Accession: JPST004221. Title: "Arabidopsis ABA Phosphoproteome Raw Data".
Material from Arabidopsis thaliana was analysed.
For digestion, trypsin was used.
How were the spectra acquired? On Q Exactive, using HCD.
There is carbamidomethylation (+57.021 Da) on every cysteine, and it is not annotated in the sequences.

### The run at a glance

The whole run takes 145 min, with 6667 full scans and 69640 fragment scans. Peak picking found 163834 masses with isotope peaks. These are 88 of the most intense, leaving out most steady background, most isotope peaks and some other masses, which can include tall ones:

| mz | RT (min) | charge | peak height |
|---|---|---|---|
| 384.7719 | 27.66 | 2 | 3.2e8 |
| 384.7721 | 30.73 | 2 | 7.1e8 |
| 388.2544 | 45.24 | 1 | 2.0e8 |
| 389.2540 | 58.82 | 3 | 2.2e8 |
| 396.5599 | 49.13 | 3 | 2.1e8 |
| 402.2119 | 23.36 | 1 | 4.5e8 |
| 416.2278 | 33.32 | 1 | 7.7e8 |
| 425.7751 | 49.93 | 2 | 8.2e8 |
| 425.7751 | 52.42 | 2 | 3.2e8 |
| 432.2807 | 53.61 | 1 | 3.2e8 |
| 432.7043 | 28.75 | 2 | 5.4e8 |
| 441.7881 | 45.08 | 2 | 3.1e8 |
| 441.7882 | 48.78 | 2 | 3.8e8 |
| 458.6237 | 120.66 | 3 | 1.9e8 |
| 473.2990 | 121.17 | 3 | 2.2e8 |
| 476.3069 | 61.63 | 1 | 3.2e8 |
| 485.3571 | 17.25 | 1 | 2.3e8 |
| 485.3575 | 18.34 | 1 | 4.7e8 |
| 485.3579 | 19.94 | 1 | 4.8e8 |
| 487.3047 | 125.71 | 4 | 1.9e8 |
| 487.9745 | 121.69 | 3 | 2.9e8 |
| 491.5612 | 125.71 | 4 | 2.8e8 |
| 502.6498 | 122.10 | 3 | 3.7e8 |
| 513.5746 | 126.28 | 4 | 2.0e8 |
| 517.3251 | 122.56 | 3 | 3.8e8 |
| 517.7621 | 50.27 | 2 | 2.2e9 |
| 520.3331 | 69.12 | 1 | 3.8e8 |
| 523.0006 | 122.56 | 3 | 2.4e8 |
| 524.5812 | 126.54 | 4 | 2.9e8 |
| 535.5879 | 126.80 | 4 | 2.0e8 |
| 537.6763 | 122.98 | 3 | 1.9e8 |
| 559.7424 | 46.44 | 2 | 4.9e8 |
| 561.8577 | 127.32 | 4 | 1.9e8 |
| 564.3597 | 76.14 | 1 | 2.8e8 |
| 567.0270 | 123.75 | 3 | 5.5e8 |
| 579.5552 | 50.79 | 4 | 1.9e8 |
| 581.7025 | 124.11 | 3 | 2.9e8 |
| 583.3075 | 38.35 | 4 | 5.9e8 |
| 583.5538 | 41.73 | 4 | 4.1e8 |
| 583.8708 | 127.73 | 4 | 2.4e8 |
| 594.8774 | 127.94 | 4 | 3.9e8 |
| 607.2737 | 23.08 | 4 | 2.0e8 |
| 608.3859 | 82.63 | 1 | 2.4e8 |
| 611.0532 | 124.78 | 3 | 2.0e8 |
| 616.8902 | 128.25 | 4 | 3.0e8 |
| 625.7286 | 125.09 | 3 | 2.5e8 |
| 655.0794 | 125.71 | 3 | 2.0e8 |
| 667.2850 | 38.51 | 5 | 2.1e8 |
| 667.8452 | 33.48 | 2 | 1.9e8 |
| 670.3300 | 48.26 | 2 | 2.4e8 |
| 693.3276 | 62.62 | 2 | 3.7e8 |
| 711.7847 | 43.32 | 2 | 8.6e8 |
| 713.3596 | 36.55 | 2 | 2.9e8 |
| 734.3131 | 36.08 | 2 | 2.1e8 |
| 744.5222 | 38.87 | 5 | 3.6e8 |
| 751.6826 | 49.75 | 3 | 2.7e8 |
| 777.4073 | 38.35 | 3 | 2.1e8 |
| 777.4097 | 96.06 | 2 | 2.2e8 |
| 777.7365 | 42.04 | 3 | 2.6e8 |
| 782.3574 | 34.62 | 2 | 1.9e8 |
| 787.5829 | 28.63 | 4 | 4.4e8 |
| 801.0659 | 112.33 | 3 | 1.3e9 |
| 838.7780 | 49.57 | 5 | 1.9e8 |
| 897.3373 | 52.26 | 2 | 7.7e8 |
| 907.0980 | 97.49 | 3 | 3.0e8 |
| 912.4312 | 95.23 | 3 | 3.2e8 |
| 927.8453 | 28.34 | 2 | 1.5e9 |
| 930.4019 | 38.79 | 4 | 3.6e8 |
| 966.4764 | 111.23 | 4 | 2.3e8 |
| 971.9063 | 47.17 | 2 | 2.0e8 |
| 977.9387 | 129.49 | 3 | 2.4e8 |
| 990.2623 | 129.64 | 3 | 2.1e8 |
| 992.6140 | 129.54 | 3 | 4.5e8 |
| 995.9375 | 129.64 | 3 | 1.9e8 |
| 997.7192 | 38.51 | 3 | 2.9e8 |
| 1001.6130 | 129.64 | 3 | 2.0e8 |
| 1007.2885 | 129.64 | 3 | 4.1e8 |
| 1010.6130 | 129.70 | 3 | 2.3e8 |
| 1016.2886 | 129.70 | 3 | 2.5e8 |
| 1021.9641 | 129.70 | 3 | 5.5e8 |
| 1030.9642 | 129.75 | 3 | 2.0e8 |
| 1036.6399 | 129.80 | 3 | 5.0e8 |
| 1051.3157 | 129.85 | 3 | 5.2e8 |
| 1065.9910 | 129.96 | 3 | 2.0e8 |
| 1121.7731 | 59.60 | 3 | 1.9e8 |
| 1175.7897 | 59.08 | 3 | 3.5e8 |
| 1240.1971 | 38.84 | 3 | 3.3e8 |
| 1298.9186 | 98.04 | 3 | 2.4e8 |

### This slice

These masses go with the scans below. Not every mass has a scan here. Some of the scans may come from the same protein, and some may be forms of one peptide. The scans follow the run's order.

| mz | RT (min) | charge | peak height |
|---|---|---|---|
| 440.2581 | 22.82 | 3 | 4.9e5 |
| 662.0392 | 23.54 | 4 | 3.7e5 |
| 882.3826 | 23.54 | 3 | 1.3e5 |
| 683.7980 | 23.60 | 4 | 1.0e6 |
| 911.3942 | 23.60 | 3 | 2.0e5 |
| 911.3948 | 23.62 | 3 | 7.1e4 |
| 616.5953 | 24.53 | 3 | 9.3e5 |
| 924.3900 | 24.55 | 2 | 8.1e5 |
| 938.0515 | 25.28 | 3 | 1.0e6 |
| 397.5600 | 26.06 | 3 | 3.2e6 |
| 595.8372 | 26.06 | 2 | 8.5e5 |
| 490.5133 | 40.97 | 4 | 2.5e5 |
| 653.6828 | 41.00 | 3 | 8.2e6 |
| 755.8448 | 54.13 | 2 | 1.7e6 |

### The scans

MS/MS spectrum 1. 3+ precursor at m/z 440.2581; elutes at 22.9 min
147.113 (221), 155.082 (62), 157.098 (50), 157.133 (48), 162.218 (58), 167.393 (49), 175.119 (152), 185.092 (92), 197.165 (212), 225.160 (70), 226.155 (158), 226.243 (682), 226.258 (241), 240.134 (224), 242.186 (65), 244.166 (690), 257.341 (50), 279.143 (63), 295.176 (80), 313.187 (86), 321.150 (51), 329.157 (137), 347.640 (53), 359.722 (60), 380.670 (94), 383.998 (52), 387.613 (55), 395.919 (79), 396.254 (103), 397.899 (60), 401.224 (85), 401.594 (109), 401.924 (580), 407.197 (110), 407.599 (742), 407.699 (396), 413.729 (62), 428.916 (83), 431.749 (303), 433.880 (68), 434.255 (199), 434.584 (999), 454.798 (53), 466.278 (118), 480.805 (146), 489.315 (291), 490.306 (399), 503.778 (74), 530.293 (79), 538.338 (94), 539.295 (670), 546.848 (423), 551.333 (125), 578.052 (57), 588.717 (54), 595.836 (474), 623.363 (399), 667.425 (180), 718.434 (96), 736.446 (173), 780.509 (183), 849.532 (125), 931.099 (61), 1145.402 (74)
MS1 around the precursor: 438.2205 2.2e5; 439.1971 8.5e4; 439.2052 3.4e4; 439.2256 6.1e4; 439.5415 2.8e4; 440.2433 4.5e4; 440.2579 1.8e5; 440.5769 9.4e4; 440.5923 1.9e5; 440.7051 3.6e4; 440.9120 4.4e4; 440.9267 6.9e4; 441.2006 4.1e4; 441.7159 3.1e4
Peak identities: y(1) +K (147.113); y(2) +P (244.166); y(8) 2+ (503.778); y(9) 2+ +A (539.295); y(10) 2+ +I (595.836); b(2) +KI (242.186); b(7) (780.509); y(2)-H2O (226.155); y(3)-H3PO4 (313.187); y(3)-H3PO4 2+ (157.098); y(5)-H3PO4 (538.338); y(9)-H3PO4 2+ (490.306); y(9)-H2O 2+ (530.293); y(10)-H3PO4 2+ (546.848); b(2)-NH3 (225.160); b(9)-H3PO4 2+ (489.315); precursor-H3PO4 3+ (407.599); precursor-H2O 3+ (434.255); precursor-NH3 3+ (434.584)
Leading candidate: KIAITRPKS[Phospho]PK
Conf.: 0.98
Protein: Protein WVD2-like 6 (WDL6, Q0WSZ8)

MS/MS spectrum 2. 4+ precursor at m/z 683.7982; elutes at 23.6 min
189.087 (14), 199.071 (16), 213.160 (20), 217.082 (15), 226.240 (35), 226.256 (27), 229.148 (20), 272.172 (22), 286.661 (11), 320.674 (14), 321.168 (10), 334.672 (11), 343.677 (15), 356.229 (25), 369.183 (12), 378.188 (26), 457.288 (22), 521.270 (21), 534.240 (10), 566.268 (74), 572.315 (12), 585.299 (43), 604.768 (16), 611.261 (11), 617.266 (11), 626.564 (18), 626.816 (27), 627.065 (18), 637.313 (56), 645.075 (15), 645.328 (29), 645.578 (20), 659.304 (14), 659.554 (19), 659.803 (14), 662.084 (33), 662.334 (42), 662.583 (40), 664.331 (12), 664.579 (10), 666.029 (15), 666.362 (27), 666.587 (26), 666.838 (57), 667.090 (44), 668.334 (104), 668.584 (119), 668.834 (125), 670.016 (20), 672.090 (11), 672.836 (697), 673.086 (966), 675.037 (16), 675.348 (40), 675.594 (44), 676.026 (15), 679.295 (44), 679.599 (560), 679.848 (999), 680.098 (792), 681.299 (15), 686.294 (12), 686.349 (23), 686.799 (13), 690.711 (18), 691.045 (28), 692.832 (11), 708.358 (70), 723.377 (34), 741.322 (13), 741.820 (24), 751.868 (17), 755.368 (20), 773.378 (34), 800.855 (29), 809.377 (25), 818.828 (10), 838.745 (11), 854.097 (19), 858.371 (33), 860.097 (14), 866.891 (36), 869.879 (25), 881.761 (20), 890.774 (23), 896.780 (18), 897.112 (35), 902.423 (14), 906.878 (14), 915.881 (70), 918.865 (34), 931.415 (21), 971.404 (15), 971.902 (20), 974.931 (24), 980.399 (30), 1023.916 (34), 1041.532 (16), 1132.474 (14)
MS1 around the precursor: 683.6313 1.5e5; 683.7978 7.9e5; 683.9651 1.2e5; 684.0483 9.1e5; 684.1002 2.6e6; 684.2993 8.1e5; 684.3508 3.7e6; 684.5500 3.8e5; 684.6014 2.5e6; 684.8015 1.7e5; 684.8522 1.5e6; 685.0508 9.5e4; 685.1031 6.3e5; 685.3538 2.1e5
Peak identities: y(2) +PR (272.172); y(4) +GK (457.288); y(4) 2+ (229.148); y(5) +D (572.315); y(5) 2+ (286.661); y(9) (1041.532); y(9) 2+ (521.270); y(10) 2+ +S[Phospho] (604.768); y(11) 2+ +Y (686.294); y(13) 2+ +TQ (800.855); y(13) 3+ (534.240); y(14) 2+ +D (858.371); y(15) 2+ +D (915.881); y(16) 2+ +E (980.399); y(17) 2+ +S (1023.916); b(3) +KQV (356.229); b(5) +ND (585.299); b(6) +T (686.349); b(6) 2+ (343.677); b(7) +S (773.378); b(8) +E (902.423); b(10) +DD (1132.474); b(11) 2+ +T (617.266); b(12) 2+ +Q (681.299); y(11)-H3PO4 2+ (637.313); y(12)-H2O 2+ (741.322); y(12)-NH3 2+ (741.820); y(13)-H3PO4 2+ (751.868); y(14)-H3PO4 2+ (809.377); y(15)-H3PO4 2+ (866.891); y(15)-H2O 2+ (906.878); y(16)-H3PO4 2+ (931.415); y(16)-H2O 2+ (971.404); y(17)-H3PO4 2+ (974.931); b(6)-H2O (668.334); b(6)-H2O 2+ (334.672); b(7)-H2O (755.368); b(7)-H2O 2+ (378.188); precursor-H3PO4 4+ (659.304); precursor-H2O 4+ (679.295); precursor-H3PO4 4+ 13C (659.554); precursor-H3PO4 4+ 13C2 (659.803); y(11) 2+ 13C (686.799); y(16)-H2O 2+ 13C (971.902)
Leading candidate: KQVNDTSEDDTQYS[Phospho]PKEDDGKPR
Conf.: 0.99
Protein: a variant or close relative of Protein WVD2-like 6 (WDL6, Q0WSZ8)

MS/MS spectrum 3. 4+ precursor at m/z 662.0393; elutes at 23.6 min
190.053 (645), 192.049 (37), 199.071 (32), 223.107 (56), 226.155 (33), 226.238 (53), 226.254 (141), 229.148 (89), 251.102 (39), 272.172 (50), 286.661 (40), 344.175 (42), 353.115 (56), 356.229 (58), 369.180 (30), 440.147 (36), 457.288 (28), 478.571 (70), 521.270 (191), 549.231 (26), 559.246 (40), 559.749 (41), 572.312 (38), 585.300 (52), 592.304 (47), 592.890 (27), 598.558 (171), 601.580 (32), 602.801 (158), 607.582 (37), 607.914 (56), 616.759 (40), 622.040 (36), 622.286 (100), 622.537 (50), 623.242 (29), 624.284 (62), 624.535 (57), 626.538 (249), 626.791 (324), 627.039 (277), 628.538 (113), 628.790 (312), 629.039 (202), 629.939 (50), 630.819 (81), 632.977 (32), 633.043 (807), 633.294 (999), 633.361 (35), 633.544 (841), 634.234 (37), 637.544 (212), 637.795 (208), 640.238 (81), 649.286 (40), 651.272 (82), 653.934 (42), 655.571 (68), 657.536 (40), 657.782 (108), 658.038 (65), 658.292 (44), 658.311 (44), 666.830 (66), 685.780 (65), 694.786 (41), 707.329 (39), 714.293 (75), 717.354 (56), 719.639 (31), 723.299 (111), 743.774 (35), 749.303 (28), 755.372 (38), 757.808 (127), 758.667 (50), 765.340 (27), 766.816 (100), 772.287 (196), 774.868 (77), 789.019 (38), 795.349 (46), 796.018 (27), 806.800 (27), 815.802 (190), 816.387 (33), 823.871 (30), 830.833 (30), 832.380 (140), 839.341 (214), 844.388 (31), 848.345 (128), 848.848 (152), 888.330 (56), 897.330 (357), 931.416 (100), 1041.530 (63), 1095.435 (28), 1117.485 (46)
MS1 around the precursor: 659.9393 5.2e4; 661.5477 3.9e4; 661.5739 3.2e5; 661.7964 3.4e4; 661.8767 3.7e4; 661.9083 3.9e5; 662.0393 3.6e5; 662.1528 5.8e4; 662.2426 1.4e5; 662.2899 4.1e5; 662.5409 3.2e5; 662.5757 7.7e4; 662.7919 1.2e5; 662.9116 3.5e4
Peak identities: y(2) +PR (272.172); y(4) +GK (457.288); y(4) 2+ (229.148); y(5) +D (572.312); y(5) 2+ (286.661); y(6) 2+ +D (344.175); y(7) +E (816.387); y(9) +PK (1041.530); y(9) 2+ (521.270); y(10) 2+ +Y (602.801); y(11) 2+ +Q (666.830); y(12) 2+ +T (717.354); y(12) 3+ (478.571); y(13) 2+ +D (774.868); y(14) 2+ +D (832.380); y(16) 3+ +S[Phospho]E (653.934); b(3) +KQV (356.229); b(5) +ND (585.300); b(19) 3+ (749.303); y(11)-NH3 2+ (658.311); y(14)-NH3 2+ (823.871); y(16)-H3PO4 2+ (931.416); b(7)-H3PO4 (755.372); precursor-H3PO4 4+ (637.544); precursor-H2O 4+ (657.536); precursor-NH3 4+ (657.782); precursor-H3PO4 4+ 13C (637.795); precursor-NH3 4+ 13C (658.038); precursor-NH3 4+ 13C2 (658.292)
Leading candidate: KQVNDTS[Phospho]EDDTQYPKEDDGKPR
Conf.: 0.85
Alternatives: KQVNDT[Phospho]SEDDTQYPKEDDGKPR, 0.15
Protein: Protein WVD2-like 6 (WDL6, Q0WSZ8)

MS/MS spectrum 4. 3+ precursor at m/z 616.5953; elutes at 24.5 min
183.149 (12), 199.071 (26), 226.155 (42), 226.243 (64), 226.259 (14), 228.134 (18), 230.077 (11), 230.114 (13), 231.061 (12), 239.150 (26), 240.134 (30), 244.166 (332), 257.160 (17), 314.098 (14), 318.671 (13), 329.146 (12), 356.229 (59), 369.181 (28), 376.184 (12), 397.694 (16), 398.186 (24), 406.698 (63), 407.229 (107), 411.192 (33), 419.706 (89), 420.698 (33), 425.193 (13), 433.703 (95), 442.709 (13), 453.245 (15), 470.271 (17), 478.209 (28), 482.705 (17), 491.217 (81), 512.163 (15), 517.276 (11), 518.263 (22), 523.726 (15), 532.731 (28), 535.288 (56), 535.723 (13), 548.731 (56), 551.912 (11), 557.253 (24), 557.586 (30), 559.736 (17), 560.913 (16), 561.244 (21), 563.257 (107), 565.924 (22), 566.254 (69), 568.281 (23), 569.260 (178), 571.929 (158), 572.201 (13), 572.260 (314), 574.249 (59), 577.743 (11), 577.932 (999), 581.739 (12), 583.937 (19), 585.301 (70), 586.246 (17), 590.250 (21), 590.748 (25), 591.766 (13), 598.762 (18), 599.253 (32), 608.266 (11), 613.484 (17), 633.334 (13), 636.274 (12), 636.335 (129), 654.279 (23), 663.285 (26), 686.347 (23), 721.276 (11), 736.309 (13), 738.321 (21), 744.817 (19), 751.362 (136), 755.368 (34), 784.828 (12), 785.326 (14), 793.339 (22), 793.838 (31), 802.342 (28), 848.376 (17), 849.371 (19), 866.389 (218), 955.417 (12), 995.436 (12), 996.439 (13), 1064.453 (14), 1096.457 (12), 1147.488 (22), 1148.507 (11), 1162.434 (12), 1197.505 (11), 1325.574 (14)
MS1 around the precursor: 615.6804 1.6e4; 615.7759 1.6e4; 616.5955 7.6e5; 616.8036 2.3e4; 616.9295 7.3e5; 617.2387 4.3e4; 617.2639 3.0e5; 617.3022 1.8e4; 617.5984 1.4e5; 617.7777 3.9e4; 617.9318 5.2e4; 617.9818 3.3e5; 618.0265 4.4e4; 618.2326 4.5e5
Compared with scan 3, this peptide measures about 797.36 Da lighter. The peaks in common include that scan's b(3) and b(5). Moved by the same mass, divided by the ion's charge: scan 3's y(9) to 244.166 (y(2) here), y(12) 2+ to 318.671 (y(5) 2+ here), y(13) 2+ to 376.184 (y(6) 2+ here), y(14) 2+ to 433.703 (y(7) 2+ here).
Peak identities: y(2) +PK (244.166); y(3) +Y (407.229); y(4) +Q (535.288); y(5) +T (636.335); y(5) 2+ (318.671); y(6) +D (751.362); y(6) 2+ (376.184); y(7) +D (866.389); y(7) 2+ (433.703); y(8) +E (995.436); y(9) +S[Phospho] (1162.434); b(2) +KQ (257.160); b(3) +V (356.229); b(4) +N (470.271); b(5) +D (585.301); b(6) +T (686.347); b(12) 2+ (721.276); y(2)-H2O (226.155); y(4)-H2O (517.276); y(4)-NH3 (518.263); y(7)-H2O (848.376); y(7)-NH3 (849.371); y(9)-H3PO4 (1064.453); y(9)-H3PO4 2+ (532.731); b(2)-H2O (239.150); b(2)-NH3 (240.134); b(4)-NH3 (453.245); b(7)-H3PO4 (755.368); b(8)-H3PO4 2+ (442.709); b(11)-H3PO4 2+ (608.266); b(14)-H3PO4 2+ (802.342); precursor-H3PO4 3+ (583.937); int(VND) (329.146); y(8) 13C (996.439)
Leading candidate: KQVNDTS[Phospho]EDDTQYPK
Conf.: 0.98
Protein: Protein WVD2-like 6 (WDL6, Q0WSZ8)

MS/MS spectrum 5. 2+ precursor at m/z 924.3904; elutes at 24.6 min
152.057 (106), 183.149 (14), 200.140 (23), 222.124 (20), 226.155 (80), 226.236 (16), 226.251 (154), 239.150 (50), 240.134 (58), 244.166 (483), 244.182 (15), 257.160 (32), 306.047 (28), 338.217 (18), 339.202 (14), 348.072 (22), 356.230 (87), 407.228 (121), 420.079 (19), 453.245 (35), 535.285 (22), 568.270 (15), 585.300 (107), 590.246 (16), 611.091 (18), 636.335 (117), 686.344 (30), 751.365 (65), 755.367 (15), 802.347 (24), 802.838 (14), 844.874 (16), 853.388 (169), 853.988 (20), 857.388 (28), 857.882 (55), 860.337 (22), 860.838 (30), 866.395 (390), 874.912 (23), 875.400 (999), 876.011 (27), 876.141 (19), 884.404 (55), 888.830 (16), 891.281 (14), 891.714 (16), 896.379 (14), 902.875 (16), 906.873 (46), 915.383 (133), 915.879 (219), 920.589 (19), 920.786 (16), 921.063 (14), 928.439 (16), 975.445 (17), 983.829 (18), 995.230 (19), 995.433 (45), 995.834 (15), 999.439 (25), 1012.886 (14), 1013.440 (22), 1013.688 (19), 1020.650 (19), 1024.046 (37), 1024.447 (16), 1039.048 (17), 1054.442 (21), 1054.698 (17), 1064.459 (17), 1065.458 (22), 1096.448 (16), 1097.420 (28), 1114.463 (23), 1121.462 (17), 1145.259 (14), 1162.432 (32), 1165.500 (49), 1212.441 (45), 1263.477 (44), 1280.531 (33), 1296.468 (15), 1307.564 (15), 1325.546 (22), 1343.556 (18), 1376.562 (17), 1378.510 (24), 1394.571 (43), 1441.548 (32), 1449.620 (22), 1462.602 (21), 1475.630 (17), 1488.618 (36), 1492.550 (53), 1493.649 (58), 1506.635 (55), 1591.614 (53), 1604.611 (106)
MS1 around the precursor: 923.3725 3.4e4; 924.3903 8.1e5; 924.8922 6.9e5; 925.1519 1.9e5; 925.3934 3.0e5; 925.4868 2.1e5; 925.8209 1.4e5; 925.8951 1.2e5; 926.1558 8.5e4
The same neutral mass as scan 4, at another charge and at about the same time. The peaks in common include scan 4's y(2), y(3), y(4), y(5), y(6), y(7), y(8) and y(9).
Peak identities: y(2) +PK (244.166); y(3) +Y (407.228); y(4) +Q (535.285); y(5) +T (636.335); y(6) +D (751.365); y(7) +D (866.395); y(8) +E (995.433); y(9) +S[Phospho] (1162.432); y(10) +T (1263.477); y(11) +D (1378.510); y(12) +N (1492.550); y(13) +V (1591.614); y(14) 2+ +Q (860.337); b(2) +KQ (257.160); b(3) +V (356.230); b(5) +ND (585.300); b(6) +T (686.344); b(9) +S[Phospho]ED (1097.420); b(10) +D (1212.441); b(12) +TQ (1441.548); b(13) +Y (1604.611); y(2)-H2O (226.155); y(9)-H3PO4 (1064.459); y(10)-H3PO4 (1165.500); y(11)-H3PO4 (1280.531); y(12)-H3PO4 (1394.571); y(13)-H3PO4 (1493.649); b(2)-H2O (239.150); b(2)-NH3 (240.134); b(3)-H2O (338.217); b(3)-NH3 (339.202); b(4)-NH3 (453.245); b(5)-NH3 (568.270); b(7)-H3PO4 (755.367); b(8)-H3PO4 (884.404); b(9)-H3PO4 (999.439); b(10)-H3PO4 (1114.463); b(11)-NH3 (1296.468); b(13)-H3PO4 (1506.635); b(14)-H3PO4 2+ (802.347); precursor-H3PO4 2+ (875.400); precursor-H2O 2+ (915.383); precursor-NH3 2+ (915.879); y(14) 2+ 13C (860.838)
Leading candidate: KQVNDTS[Phospho]EDDTQYPK
Conf.: 0.99
Protein: Protein WVD2-like 6 (WDL6, Q0WSZ8)

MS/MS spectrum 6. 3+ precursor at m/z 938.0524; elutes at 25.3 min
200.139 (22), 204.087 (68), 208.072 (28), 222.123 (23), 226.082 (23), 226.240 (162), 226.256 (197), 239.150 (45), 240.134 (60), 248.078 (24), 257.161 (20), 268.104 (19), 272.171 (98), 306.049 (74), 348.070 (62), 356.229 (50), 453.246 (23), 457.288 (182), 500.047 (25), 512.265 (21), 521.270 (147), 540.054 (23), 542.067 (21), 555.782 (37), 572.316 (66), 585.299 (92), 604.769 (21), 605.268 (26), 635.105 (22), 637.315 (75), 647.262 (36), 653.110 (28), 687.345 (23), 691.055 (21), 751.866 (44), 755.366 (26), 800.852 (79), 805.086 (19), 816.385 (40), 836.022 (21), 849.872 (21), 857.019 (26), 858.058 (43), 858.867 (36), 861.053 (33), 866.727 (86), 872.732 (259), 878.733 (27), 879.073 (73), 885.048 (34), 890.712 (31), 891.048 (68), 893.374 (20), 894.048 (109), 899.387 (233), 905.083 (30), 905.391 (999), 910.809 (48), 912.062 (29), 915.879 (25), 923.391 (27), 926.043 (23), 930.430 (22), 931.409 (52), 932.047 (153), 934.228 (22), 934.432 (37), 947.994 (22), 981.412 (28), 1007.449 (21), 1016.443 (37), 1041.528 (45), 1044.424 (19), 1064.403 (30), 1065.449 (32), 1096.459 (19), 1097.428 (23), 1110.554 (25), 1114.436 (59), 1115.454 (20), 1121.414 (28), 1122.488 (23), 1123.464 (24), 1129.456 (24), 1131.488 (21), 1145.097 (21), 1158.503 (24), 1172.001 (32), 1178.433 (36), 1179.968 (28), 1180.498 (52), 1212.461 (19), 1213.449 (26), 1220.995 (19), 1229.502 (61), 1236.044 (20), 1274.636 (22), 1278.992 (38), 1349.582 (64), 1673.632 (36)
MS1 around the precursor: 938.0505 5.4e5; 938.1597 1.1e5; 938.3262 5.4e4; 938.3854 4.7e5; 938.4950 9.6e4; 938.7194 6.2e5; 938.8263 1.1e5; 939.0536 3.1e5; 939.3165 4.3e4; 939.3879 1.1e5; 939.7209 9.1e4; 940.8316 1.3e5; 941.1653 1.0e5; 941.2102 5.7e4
Relative to scan 2, the neutral mass is about 79.97 Da heavier. Shared peaks include scan 2's y(2), y(4), y(5), y(9), y(9) 2+, y(10) 2+, y(13) 2+ and y(15) 2+.
Peak identities: y(2) +PR (272.171); y(4) +GK (457.288); y(5) +D (572.316); y(6) +D (687.345); y(7) +E (816.385); y(9) +PK (1041.528); y(9) 2+ (521.270); y(10) 2+ +S[Phospho] (604.769); y(13) 2+ +TQY (800.852); y(15) 2+ +DD (915.879); y(18) 2+ +TS[Phospho]E (1114.436); b(2) +KQ (257.161); b(3) +V (356.229); b(5) +ND (585.299); b(19) 2+ (1178.433); y(9)-H2O 2+ (512.265); y(10)-H3PO4 (1110.554); y(10)-H3PO4 2+ (555.782); y(11)-H3PO4 2+ (637.315); y(13)-H3PO4 2+ (751.866); y(16)-H3PO4 2+ (931.409); y(20)-H3PO4 2+ (1179.968); y(21)-H3PO4 2+ (1229.502); b(2)-H2O (239.150); b(2)-NH3 (240.134); b(4)-NH3 (453.246); b(7)-H3PO4 (755.366); b(14)-H3PO4 (1673.632); precursor-H3PO4 3+ (905.391); precursor-H2O 3+ (932.047); y(10) 2+ 13C (605.268)
Leading candidate: KQVNDTS[Phospho]EDDTQYS[Phospho]PKEDDGKPR
Conf.: 0.70
Alternatives: KQVNDT[Phospho]SEDDTQYS[Phospho]PKEDDGKPR, 0.30
Protein: a variant or close relative of Protein WVD2-like 6 (WDL6, Q0WSZ8)

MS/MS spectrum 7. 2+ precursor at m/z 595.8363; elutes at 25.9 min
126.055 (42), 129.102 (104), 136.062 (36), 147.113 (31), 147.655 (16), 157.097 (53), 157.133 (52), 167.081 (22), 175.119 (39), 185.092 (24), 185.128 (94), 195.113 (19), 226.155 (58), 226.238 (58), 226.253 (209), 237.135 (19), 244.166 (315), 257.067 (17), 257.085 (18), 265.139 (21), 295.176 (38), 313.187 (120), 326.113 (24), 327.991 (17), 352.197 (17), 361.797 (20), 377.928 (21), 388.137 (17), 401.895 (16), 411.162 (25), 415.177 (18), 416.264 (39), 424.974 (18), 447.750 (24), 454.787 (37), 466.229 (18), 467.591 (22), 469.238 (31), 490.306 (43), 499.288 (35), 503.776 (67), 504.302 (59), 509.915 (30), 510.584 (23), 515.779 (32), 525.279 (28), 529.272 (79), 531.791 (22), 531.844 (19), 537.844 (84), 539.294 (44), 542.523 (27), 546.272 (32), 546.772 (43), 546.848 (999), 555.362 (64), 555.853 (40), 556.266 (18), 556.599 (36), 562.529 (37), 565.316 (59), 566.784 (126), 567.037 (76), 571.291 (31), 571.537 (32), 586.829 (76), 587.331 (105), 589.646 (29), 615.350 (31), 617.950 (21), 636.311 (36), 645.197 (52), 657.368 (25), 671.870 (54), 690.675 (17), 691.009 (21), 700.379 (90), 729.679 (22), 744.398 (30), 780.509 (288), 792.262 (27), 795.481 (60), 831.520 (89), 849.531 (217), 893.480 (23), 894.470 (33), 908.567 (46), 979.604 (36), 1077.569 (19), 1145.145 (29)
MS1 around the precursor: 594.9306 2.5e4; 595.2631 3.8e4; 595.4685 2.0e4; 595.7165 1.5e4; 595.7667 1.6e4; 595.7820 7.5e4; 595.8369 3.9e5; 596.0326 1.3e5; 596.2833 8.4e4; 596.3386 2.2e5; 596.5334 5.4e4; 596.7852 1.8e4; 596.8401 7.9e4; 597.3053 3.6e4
Against scan 1, the neutral mass is about 128.09 Da lighter. Shared peaks include scan 1's y(1), y(2), y(8) 2+ and y(9) 2+.
Peak identities: y(1) +K (147.113); y(2) +P (244.166); y(3) +S[Phospho] (411.162); y(5) +PK (636.311); y(8) 2+ +ITR (503.776); y(9) 2+ +A (539.294); b(2) +IA (185.128); b(5) +ITR (555.362); b(7) +PK (780.509); y(1)-H2O (129.102); y(2)-H2O (226.155); y(3)-H3PO4 (313.187); y(7)-H3PO4 (795.481); y(8)-H3PO4 (908.567); y(8)-H3PO4 2+ (454.787); y(9)-H3PO4 (979.604); y(9)-H3PO4 2+ (490.306); b(8)-H3PO4 (849.531); a(2) (157.133); precursor-H3PO4 2+ (546.848); precursor-H2O 2+ (586.829); precursor-H2O 2+ 13C (587.331)
Leading candidate: IAITRPKS[Phospho]PK
Conf.: 0.99
Protein: Protein WVD2-like 6 (WDL6, Q0WSZ8)

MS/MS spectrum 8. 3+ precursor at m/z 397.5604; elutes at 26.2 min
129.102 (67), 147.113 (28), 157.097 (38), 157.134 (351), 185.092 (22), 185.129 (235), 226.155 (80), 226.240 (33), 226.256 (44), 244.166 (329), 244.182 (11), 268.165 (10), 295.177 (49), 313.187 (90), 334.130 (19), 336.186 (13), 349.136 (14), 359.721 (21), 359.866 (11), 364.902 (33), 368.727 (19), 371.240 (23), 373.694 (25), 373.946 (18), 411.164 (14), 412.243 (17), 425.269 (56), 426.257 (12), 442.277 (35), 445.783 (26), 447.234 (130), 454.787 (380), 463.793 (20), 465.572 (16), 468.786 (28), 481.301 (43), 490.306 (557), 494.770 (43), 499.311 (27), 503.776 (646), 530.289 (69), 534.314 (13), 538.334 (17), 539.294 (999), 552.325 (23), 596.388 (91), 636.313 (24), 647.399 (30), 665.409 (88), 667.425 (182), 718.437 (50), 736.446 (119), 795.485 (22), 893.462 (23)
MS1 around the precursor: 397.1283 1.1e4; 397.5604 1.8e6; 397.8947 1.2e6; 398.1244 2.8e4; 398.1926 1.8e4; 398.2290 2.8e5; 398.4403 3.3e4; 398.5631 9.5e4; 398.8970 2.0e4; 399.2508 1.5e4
The same neutral mass as scan 7, at another charge and at about the same time. Recurring here: scan 7's b(2), y(1), y(2), y(3), y(5), y(8) 2+ and y(9) 2+.
Peak identities: y(1) +K (147.113); y(2) +P (244.166); y(3) +S[Phospho] (411.164); y(5) +PK (636.313); y(7) +TR (893.462); y(7) 2+ (447.234); y(8) 2+ +I (503.776); y(8) 3+ (336.186); y(9) 2+ +A (539.294); y(9) 3+ (359.866); b(2) +IA (185.129); y(1)-H2O (129.102); y(2)-H2O (226.155); y(3)-H3PO4 (313.187); y(3)-H3PO4 2+ (157.097); y(7)-H3PO4 (795.485); y(8)-H3PO4 2+ (454.787); y(8)-H2O 2+ (494.770); y(9)-H3PO4 2+ (490.306); y(9)-H2O 2+ (530.289); b(5)-NH3 (538.334); b(8)-H3PO4 2+ (425.269); a(2) (157.134); precursor-H3PO4 3+ (364.902); int(ITR) (371.240); int(AITR) (442.277)
Leading candidate: IAITRPKS[Phospho]PK
Conf.: 0.99
Protein: Protein WVD2-like 6 (WDL6, Q0WSZ8)

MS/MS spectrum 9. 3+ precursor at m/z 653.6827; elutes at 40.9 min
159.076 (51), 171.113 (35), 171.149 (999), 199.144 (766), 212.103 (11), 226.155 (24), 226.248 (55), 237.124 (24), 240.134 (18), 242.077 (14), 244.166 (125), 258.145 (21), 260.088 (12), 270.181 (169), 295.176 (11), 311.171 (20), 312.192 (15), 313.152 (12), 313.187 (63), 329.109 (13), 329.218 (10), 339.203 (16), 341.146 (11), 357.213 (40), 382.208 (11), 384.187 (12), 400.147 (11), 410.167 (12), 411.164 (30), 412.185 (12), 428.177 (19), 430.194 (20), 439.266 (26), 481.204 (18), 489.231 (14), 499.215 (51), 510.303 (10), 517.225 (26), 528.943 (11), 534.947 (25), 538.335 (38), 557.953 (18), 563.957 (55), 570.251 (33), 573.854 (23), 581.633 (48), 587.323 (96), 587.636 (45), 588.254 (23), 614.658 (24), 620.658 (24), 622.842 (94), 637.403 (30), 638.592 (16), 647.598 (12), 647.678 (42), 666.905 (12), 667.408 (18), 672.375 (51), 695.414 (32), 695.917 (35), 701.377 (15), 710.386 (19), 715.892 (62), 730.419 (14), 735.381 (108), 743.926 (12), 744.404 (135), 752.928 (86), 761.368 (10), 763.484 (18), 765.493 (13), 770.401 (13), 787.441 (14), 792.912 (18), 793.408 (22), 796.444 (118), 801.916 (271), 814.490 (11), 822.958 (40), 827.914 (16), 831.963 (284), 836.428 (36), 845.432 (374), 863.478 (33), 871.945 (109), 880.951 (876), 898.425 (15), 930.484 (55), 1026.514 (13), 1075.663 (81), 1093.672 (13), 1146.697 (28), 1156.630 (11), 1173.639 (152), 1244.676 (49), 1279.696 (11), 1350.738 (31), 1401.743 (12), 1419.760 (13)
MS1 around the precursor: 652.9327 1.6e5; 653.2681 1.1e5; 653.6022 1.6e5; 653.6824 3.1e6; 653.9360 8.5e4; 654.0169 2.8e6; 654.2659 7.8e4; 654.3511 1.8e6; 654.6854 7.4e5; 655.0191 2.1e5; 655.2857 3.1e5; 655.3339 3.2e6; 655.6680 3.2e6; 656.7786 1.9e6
Peak identities: y(2) +PK (244.166); y(3) +S[Phospho] (411.164); y(6) +PVK (735.381); y(7) +K (863.478); y(10) +PNV (1173.639); y(10) 2+ (587.323); y(11) +A (1244.676); y(11) 2+ (622.842); y(12) 2+ +V (672.375); y(13) 2+ +S (715.892); y(14) 2+ +G (744.404); y(15) 2+ +N[Deamidated] (801.916); y(16) 2+ +S (845.432); y(16) 3+ (563.957); y(17) 2+ +A (880.951); y(17) 3+ (587.636); y(18) 2+ +V (930.484); y(18) 3+ (620.658); b(2) +VV (199.144); b(3) +A (270.181); b(4) +S (357.213); y(2)-H2O (226.155); y(3)-H3PO4 (313.187); y(6)-H3PO4 (637.403); y(7)-H3PO4 (765.493); y(10)-H3PO4 (1075.663); y(10)-H3PO4 2+ (538.335); y(11)-H3PO4 (1146.697); y(11)-H3PO4 2+ (573.854); y(13)-H3PO4 2+ (666.905); y(14)-H3PO4 2+ (695.414); y(15)-H3PO4 2+ (752.928); y(15)-H2O 2+ (792.912); y(15)-NH3 2+ (793.408); y(16)-H3PO4 2+ (796.444); y(16)-H2O 2+ (836.428); y(17)-H3PO4 2+ (831.963); y(17)-H2O 2+ (871.945); b(4)-H2O (339.203); a(2) (171.149); a(4) (329.218); precursor-H2O 3+ (647.678); int(AS) (159.076); int(VA) (171.113); int(PN) (212.103); int(VAS-H2O) (240.134); int(SN[Deamidated]G-H2O) (242.077); int(VAS) (258.145); int(SN[Deamidated]G) (260.088); int(PNV) (311.171); int(VAPN) (382.208); int(PNVK) (439.266); y(13)-H3PO4 2+ 13C (667.408); y(14)-H3PO4 2+ 13C (695.917)
Leading candidate: VVASN[Deamidated]GSVAPNVKPVKS[Phospho]PK
Conf.: 0.90
Protein: Protein WVD2-like 6 (WDL6, Q0WSZ8)

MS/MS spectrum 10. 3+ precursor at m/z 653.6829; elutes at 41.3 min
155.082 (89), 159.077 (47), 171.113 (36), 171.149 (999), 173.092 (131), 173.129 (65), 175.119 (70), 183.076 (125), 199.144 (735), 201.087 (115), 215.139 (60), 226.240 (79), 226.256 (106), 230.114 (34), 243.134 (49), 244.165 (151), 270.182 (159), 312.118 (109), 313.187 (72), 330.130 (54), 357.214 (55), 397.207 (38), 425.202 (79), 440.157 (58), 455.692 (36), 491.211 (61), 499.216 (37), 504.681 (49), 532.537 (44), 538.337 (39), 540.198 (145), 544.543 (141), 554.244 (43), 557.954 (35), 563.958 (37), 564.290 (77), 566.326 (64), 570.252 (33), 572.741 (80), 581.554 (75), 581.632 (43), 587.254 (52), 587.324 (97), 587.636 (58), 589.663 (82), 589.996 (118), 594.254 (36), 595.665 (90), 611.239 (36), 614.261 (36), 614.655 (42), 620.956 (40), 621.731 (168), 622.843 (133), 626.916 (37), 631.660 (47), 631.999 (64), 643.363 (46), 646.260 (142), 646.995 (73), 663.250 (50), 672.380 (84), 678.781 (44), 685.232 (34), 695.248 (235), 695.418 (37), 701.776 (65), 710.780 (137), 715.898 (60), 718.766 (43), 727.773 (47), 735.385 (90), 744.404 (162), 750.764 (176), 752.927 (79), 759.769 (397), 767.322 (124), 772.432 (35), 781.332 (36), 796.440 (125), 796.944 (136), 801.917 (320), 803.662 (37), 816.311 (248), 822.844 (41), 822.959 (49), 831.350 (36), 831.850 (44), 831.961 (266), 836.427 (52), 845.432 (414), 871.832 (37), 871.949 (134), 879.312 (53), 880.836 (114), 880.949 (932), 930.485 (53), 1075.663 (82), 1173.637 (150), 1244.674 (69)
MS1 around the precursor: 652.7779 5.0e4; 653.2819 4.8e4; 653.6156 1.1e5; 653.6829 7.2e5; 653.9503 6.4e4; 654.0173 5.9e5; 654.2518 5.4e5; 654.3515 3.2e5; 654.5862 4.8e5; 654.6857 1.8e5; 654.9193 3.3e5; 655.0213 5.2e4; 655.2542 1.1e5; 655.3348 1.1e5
The same precursor as scan 9 and at about the same time. The peaks in common include that scan's y(13) 2+, y(14) 2+, y(15) 2+, y(16) 2+, y(16) 3+, y(17) 2+, y(17) 3+ and y(18) 2+.
Peak identities: y(2) +PK (244.165); y(6) (735.385); y(10) (1173.637); y(10) 2+ (587.324); y(11) +A (1244.674); y(11) 2+ (622.843); y(12) 2+ +V (672.380); y(13) 2+ +S (715.898); y(14) 2+ +G (744.404); y(15) 2+ +N[Deamidated] (801.917); y(16) 2+ +S (845.432); y(16) 3+ (563.958); y(17) 2+ +A (880.949); y(17) 3+ (587.636); y(18) 2+ +V (930.485); b(2) +VV (199.144); b(3) +A (270.182); b(4) +S (357.214); y(3)-H3PO4 (313.187); y(10)-H3PO4 (1075.663); y(10)-H3PO4 2+ (538.337); y(14)-H3PO4 2+ (695.418); y(15)-H3PO4 2+ (752.927); y(16)-H3PO4 2+ (796.440); y(16)-H2O 2+ (836.427); y(17)-H3PO4 2+ (831.961); y(17)-H2O 2+ (871.949); a(2) (171.149); int(AS) (159.077); int(VA) (171.113); y(16)-H3PO4 2+ 13C (796.944)
Leading candidate: VVASN[Deamidated]GSVAPNVKPVKS[Phospho]PK
Conf.: 0.90
Protein: Protein WVD2-like 6 (WDL6, Q0WSZ8)

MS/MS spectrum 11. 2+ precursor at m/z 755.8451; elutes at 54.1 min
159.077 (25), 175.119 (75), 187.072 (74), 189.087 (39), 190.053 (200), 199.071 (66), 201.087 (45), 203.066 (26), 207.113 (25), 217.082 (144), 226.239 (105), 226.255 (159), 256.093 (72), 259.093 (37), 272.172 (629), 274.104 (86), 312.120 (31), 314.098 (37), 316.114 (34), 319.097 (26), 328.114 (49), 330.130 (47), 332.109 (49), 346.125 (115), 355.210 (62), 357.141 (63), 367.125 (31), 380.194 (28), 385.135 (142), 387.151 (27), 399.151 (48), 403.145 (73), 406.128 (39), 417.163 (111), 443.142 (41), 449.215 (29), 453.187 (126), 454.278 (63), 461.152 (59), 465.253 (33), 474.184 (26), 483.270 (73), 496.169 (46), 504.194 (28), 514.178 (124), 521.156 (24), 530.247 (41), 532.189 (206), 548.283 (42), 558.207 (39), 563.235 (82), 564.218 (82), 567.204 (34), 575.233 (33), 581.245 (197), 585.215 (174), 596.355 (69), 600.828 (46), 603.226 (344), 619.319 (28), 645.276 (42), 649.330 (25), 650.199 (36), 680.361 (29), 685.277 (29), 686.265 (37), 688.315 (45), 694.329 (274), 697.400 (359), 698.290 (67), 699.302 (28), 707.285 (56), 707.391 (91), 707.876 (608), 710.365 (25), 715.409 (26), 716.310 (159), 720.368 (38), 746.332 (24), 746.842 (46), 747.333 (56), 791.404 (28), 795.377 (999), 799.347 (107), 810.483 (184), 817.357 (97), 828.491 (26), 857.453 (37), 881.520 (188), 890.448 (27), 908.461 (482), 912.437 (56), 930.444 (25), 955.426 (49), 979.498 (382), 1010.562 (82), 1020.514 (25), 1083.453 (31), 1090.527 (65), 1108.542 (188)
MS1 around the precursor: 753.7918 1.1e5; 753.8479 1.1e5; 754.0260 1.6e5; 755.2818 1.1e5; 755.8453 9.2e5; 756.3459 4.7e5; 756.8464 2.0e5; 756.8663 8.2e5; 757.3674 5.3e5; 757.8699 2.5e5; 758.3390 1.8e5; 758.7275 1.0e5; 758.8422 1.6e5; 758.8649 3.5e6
Peak identities: y(1) +R (175.119); y(2) +P (272.172); y(3) +T[Phospho] (453.187); y(4) +Q (581.245); y(5) +I (694.329); y(6) +T (795.377); y(7) +I (908.461); y(8) +A (979.498); y(9) +E (1108.542); b(2) +AD (187.072); b(3) +S (274.104); b(4) +E (403.145); b(5) +E (532.189); b(6) +A (603.226); b(7) +I (716.310); b(8) +T (817.357); b(9) +I (930.444); y(3)-H3PO4 (355.210); y(4)-H3PO4 (483.270); y(4)-H2O (563.235); y(4)-NH3 (564.218); y(5)-H3PO4 (596.355); y(6)-H3PO4 (697.400); y(7)-H3PO4 (810.483); y(7)-H2O (890.448); y(8)-H3PO4 (881.520); y(9)-H3PO4 (1010.562); y(9)-H2O (1090.527); b(3)-H2O (256.093); b(4)-H2O (385.135); b(5)-H2O (514.178); b(6)-H2O (585.215); b(8)-H2O (799.347); b(9)-H2O (912.437); a(2) (159.077); a(5) (504.194); a(6) (575.233); a(7) (688.315); precursor-H2O 2+ (746.842); precursor-NH3 2+ (747.333); int(SE-CO) (189.087); int(SE-H2O) (199.071); int(EA) (201.087); int(DS) (203.066); int(SE) (217.082); int(EE) (259.093); int(EEA-H2O) (312.120); int(DSE-H2O) (314.098); int(SEE-H2O) (328.114); int(EEA) (330.130); int(DSE) (332.109); int(SEE) (346.125); int(SEEA) (417.163); int(DSEE) (461.152)
Leading candidate: ADSEEAITIQT[Phospho]PR
Conf.: 0.99
Protein: Protein WVD2-like 6 (WDL6, Q0WSZ8)

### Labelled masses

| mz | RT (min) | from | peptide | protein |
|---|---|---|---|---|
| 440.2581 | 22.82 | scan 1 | KIAITRPKS[Phospho]PK | WDL6 |
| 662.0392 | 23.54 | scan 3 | KQVNDTS[Phospho]EDDTQYPKEDDGKPR (site uncertain) | WDL6 |
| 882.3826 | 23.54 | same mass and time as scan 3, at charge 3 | KQVNDTS[Phospho]EDDTQYPKEDDGKPR (site uncertain) | WDL6 |
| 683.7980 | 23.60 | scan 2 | KQVNDTSEDDTQYS[Phospho]PKEDDGKPR | a variant or close relative of WDL6 |
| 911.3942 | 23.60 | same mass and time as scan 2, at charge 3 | KQVNDTSEDDTQYS[Phospho]PKEDDGKPR | a variant or close relative of WDL6 |
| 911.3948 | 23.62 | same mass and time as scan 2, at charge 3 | KQVNDTSEDDTQYS[Phospho]PKEDDGKPR | a variant or close relative of WDL6 |
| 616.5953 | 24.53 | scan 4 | KQVNDTS[Phospho]EDDTQYPK | WDL6 |
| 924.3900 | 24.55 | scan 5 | KQVNDTS[Phospho]EDDTQYPK | WDL6 |
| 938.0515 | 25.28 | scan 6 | KQVNDTS[Phospho]EDDTQYS[Phospho]PKEDDGKPR (site uncertain) | a variant or close relative of WDL6 |
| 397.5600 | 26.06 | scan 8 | IAITRPKS[Phospho]PK | WDL6 |
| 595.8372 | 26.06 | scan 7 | IAITRPKS[Phospho]PK | WDL6 |
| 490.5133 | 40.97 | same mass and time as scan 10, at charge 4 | VVASN[Deamidated]GSVAPNVKPVKS[Phospho]PK | WDL6 |
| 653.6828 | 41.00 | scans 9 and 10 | VVASN[Deamidated]GSVAPNVKPVKS[Phospho]PK | WDL6 |
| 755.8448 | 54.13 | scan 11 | ADSEEAITIQT[Phospho]PR | WDL6 |

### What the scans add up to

- Scans 1, 2, 3, 4, 5, 6, 7, 8, 9, 10 and 11: 7 peptides of Protein WVD2-like 6 (WDL6, Q0WSZ8) or of its close relatives.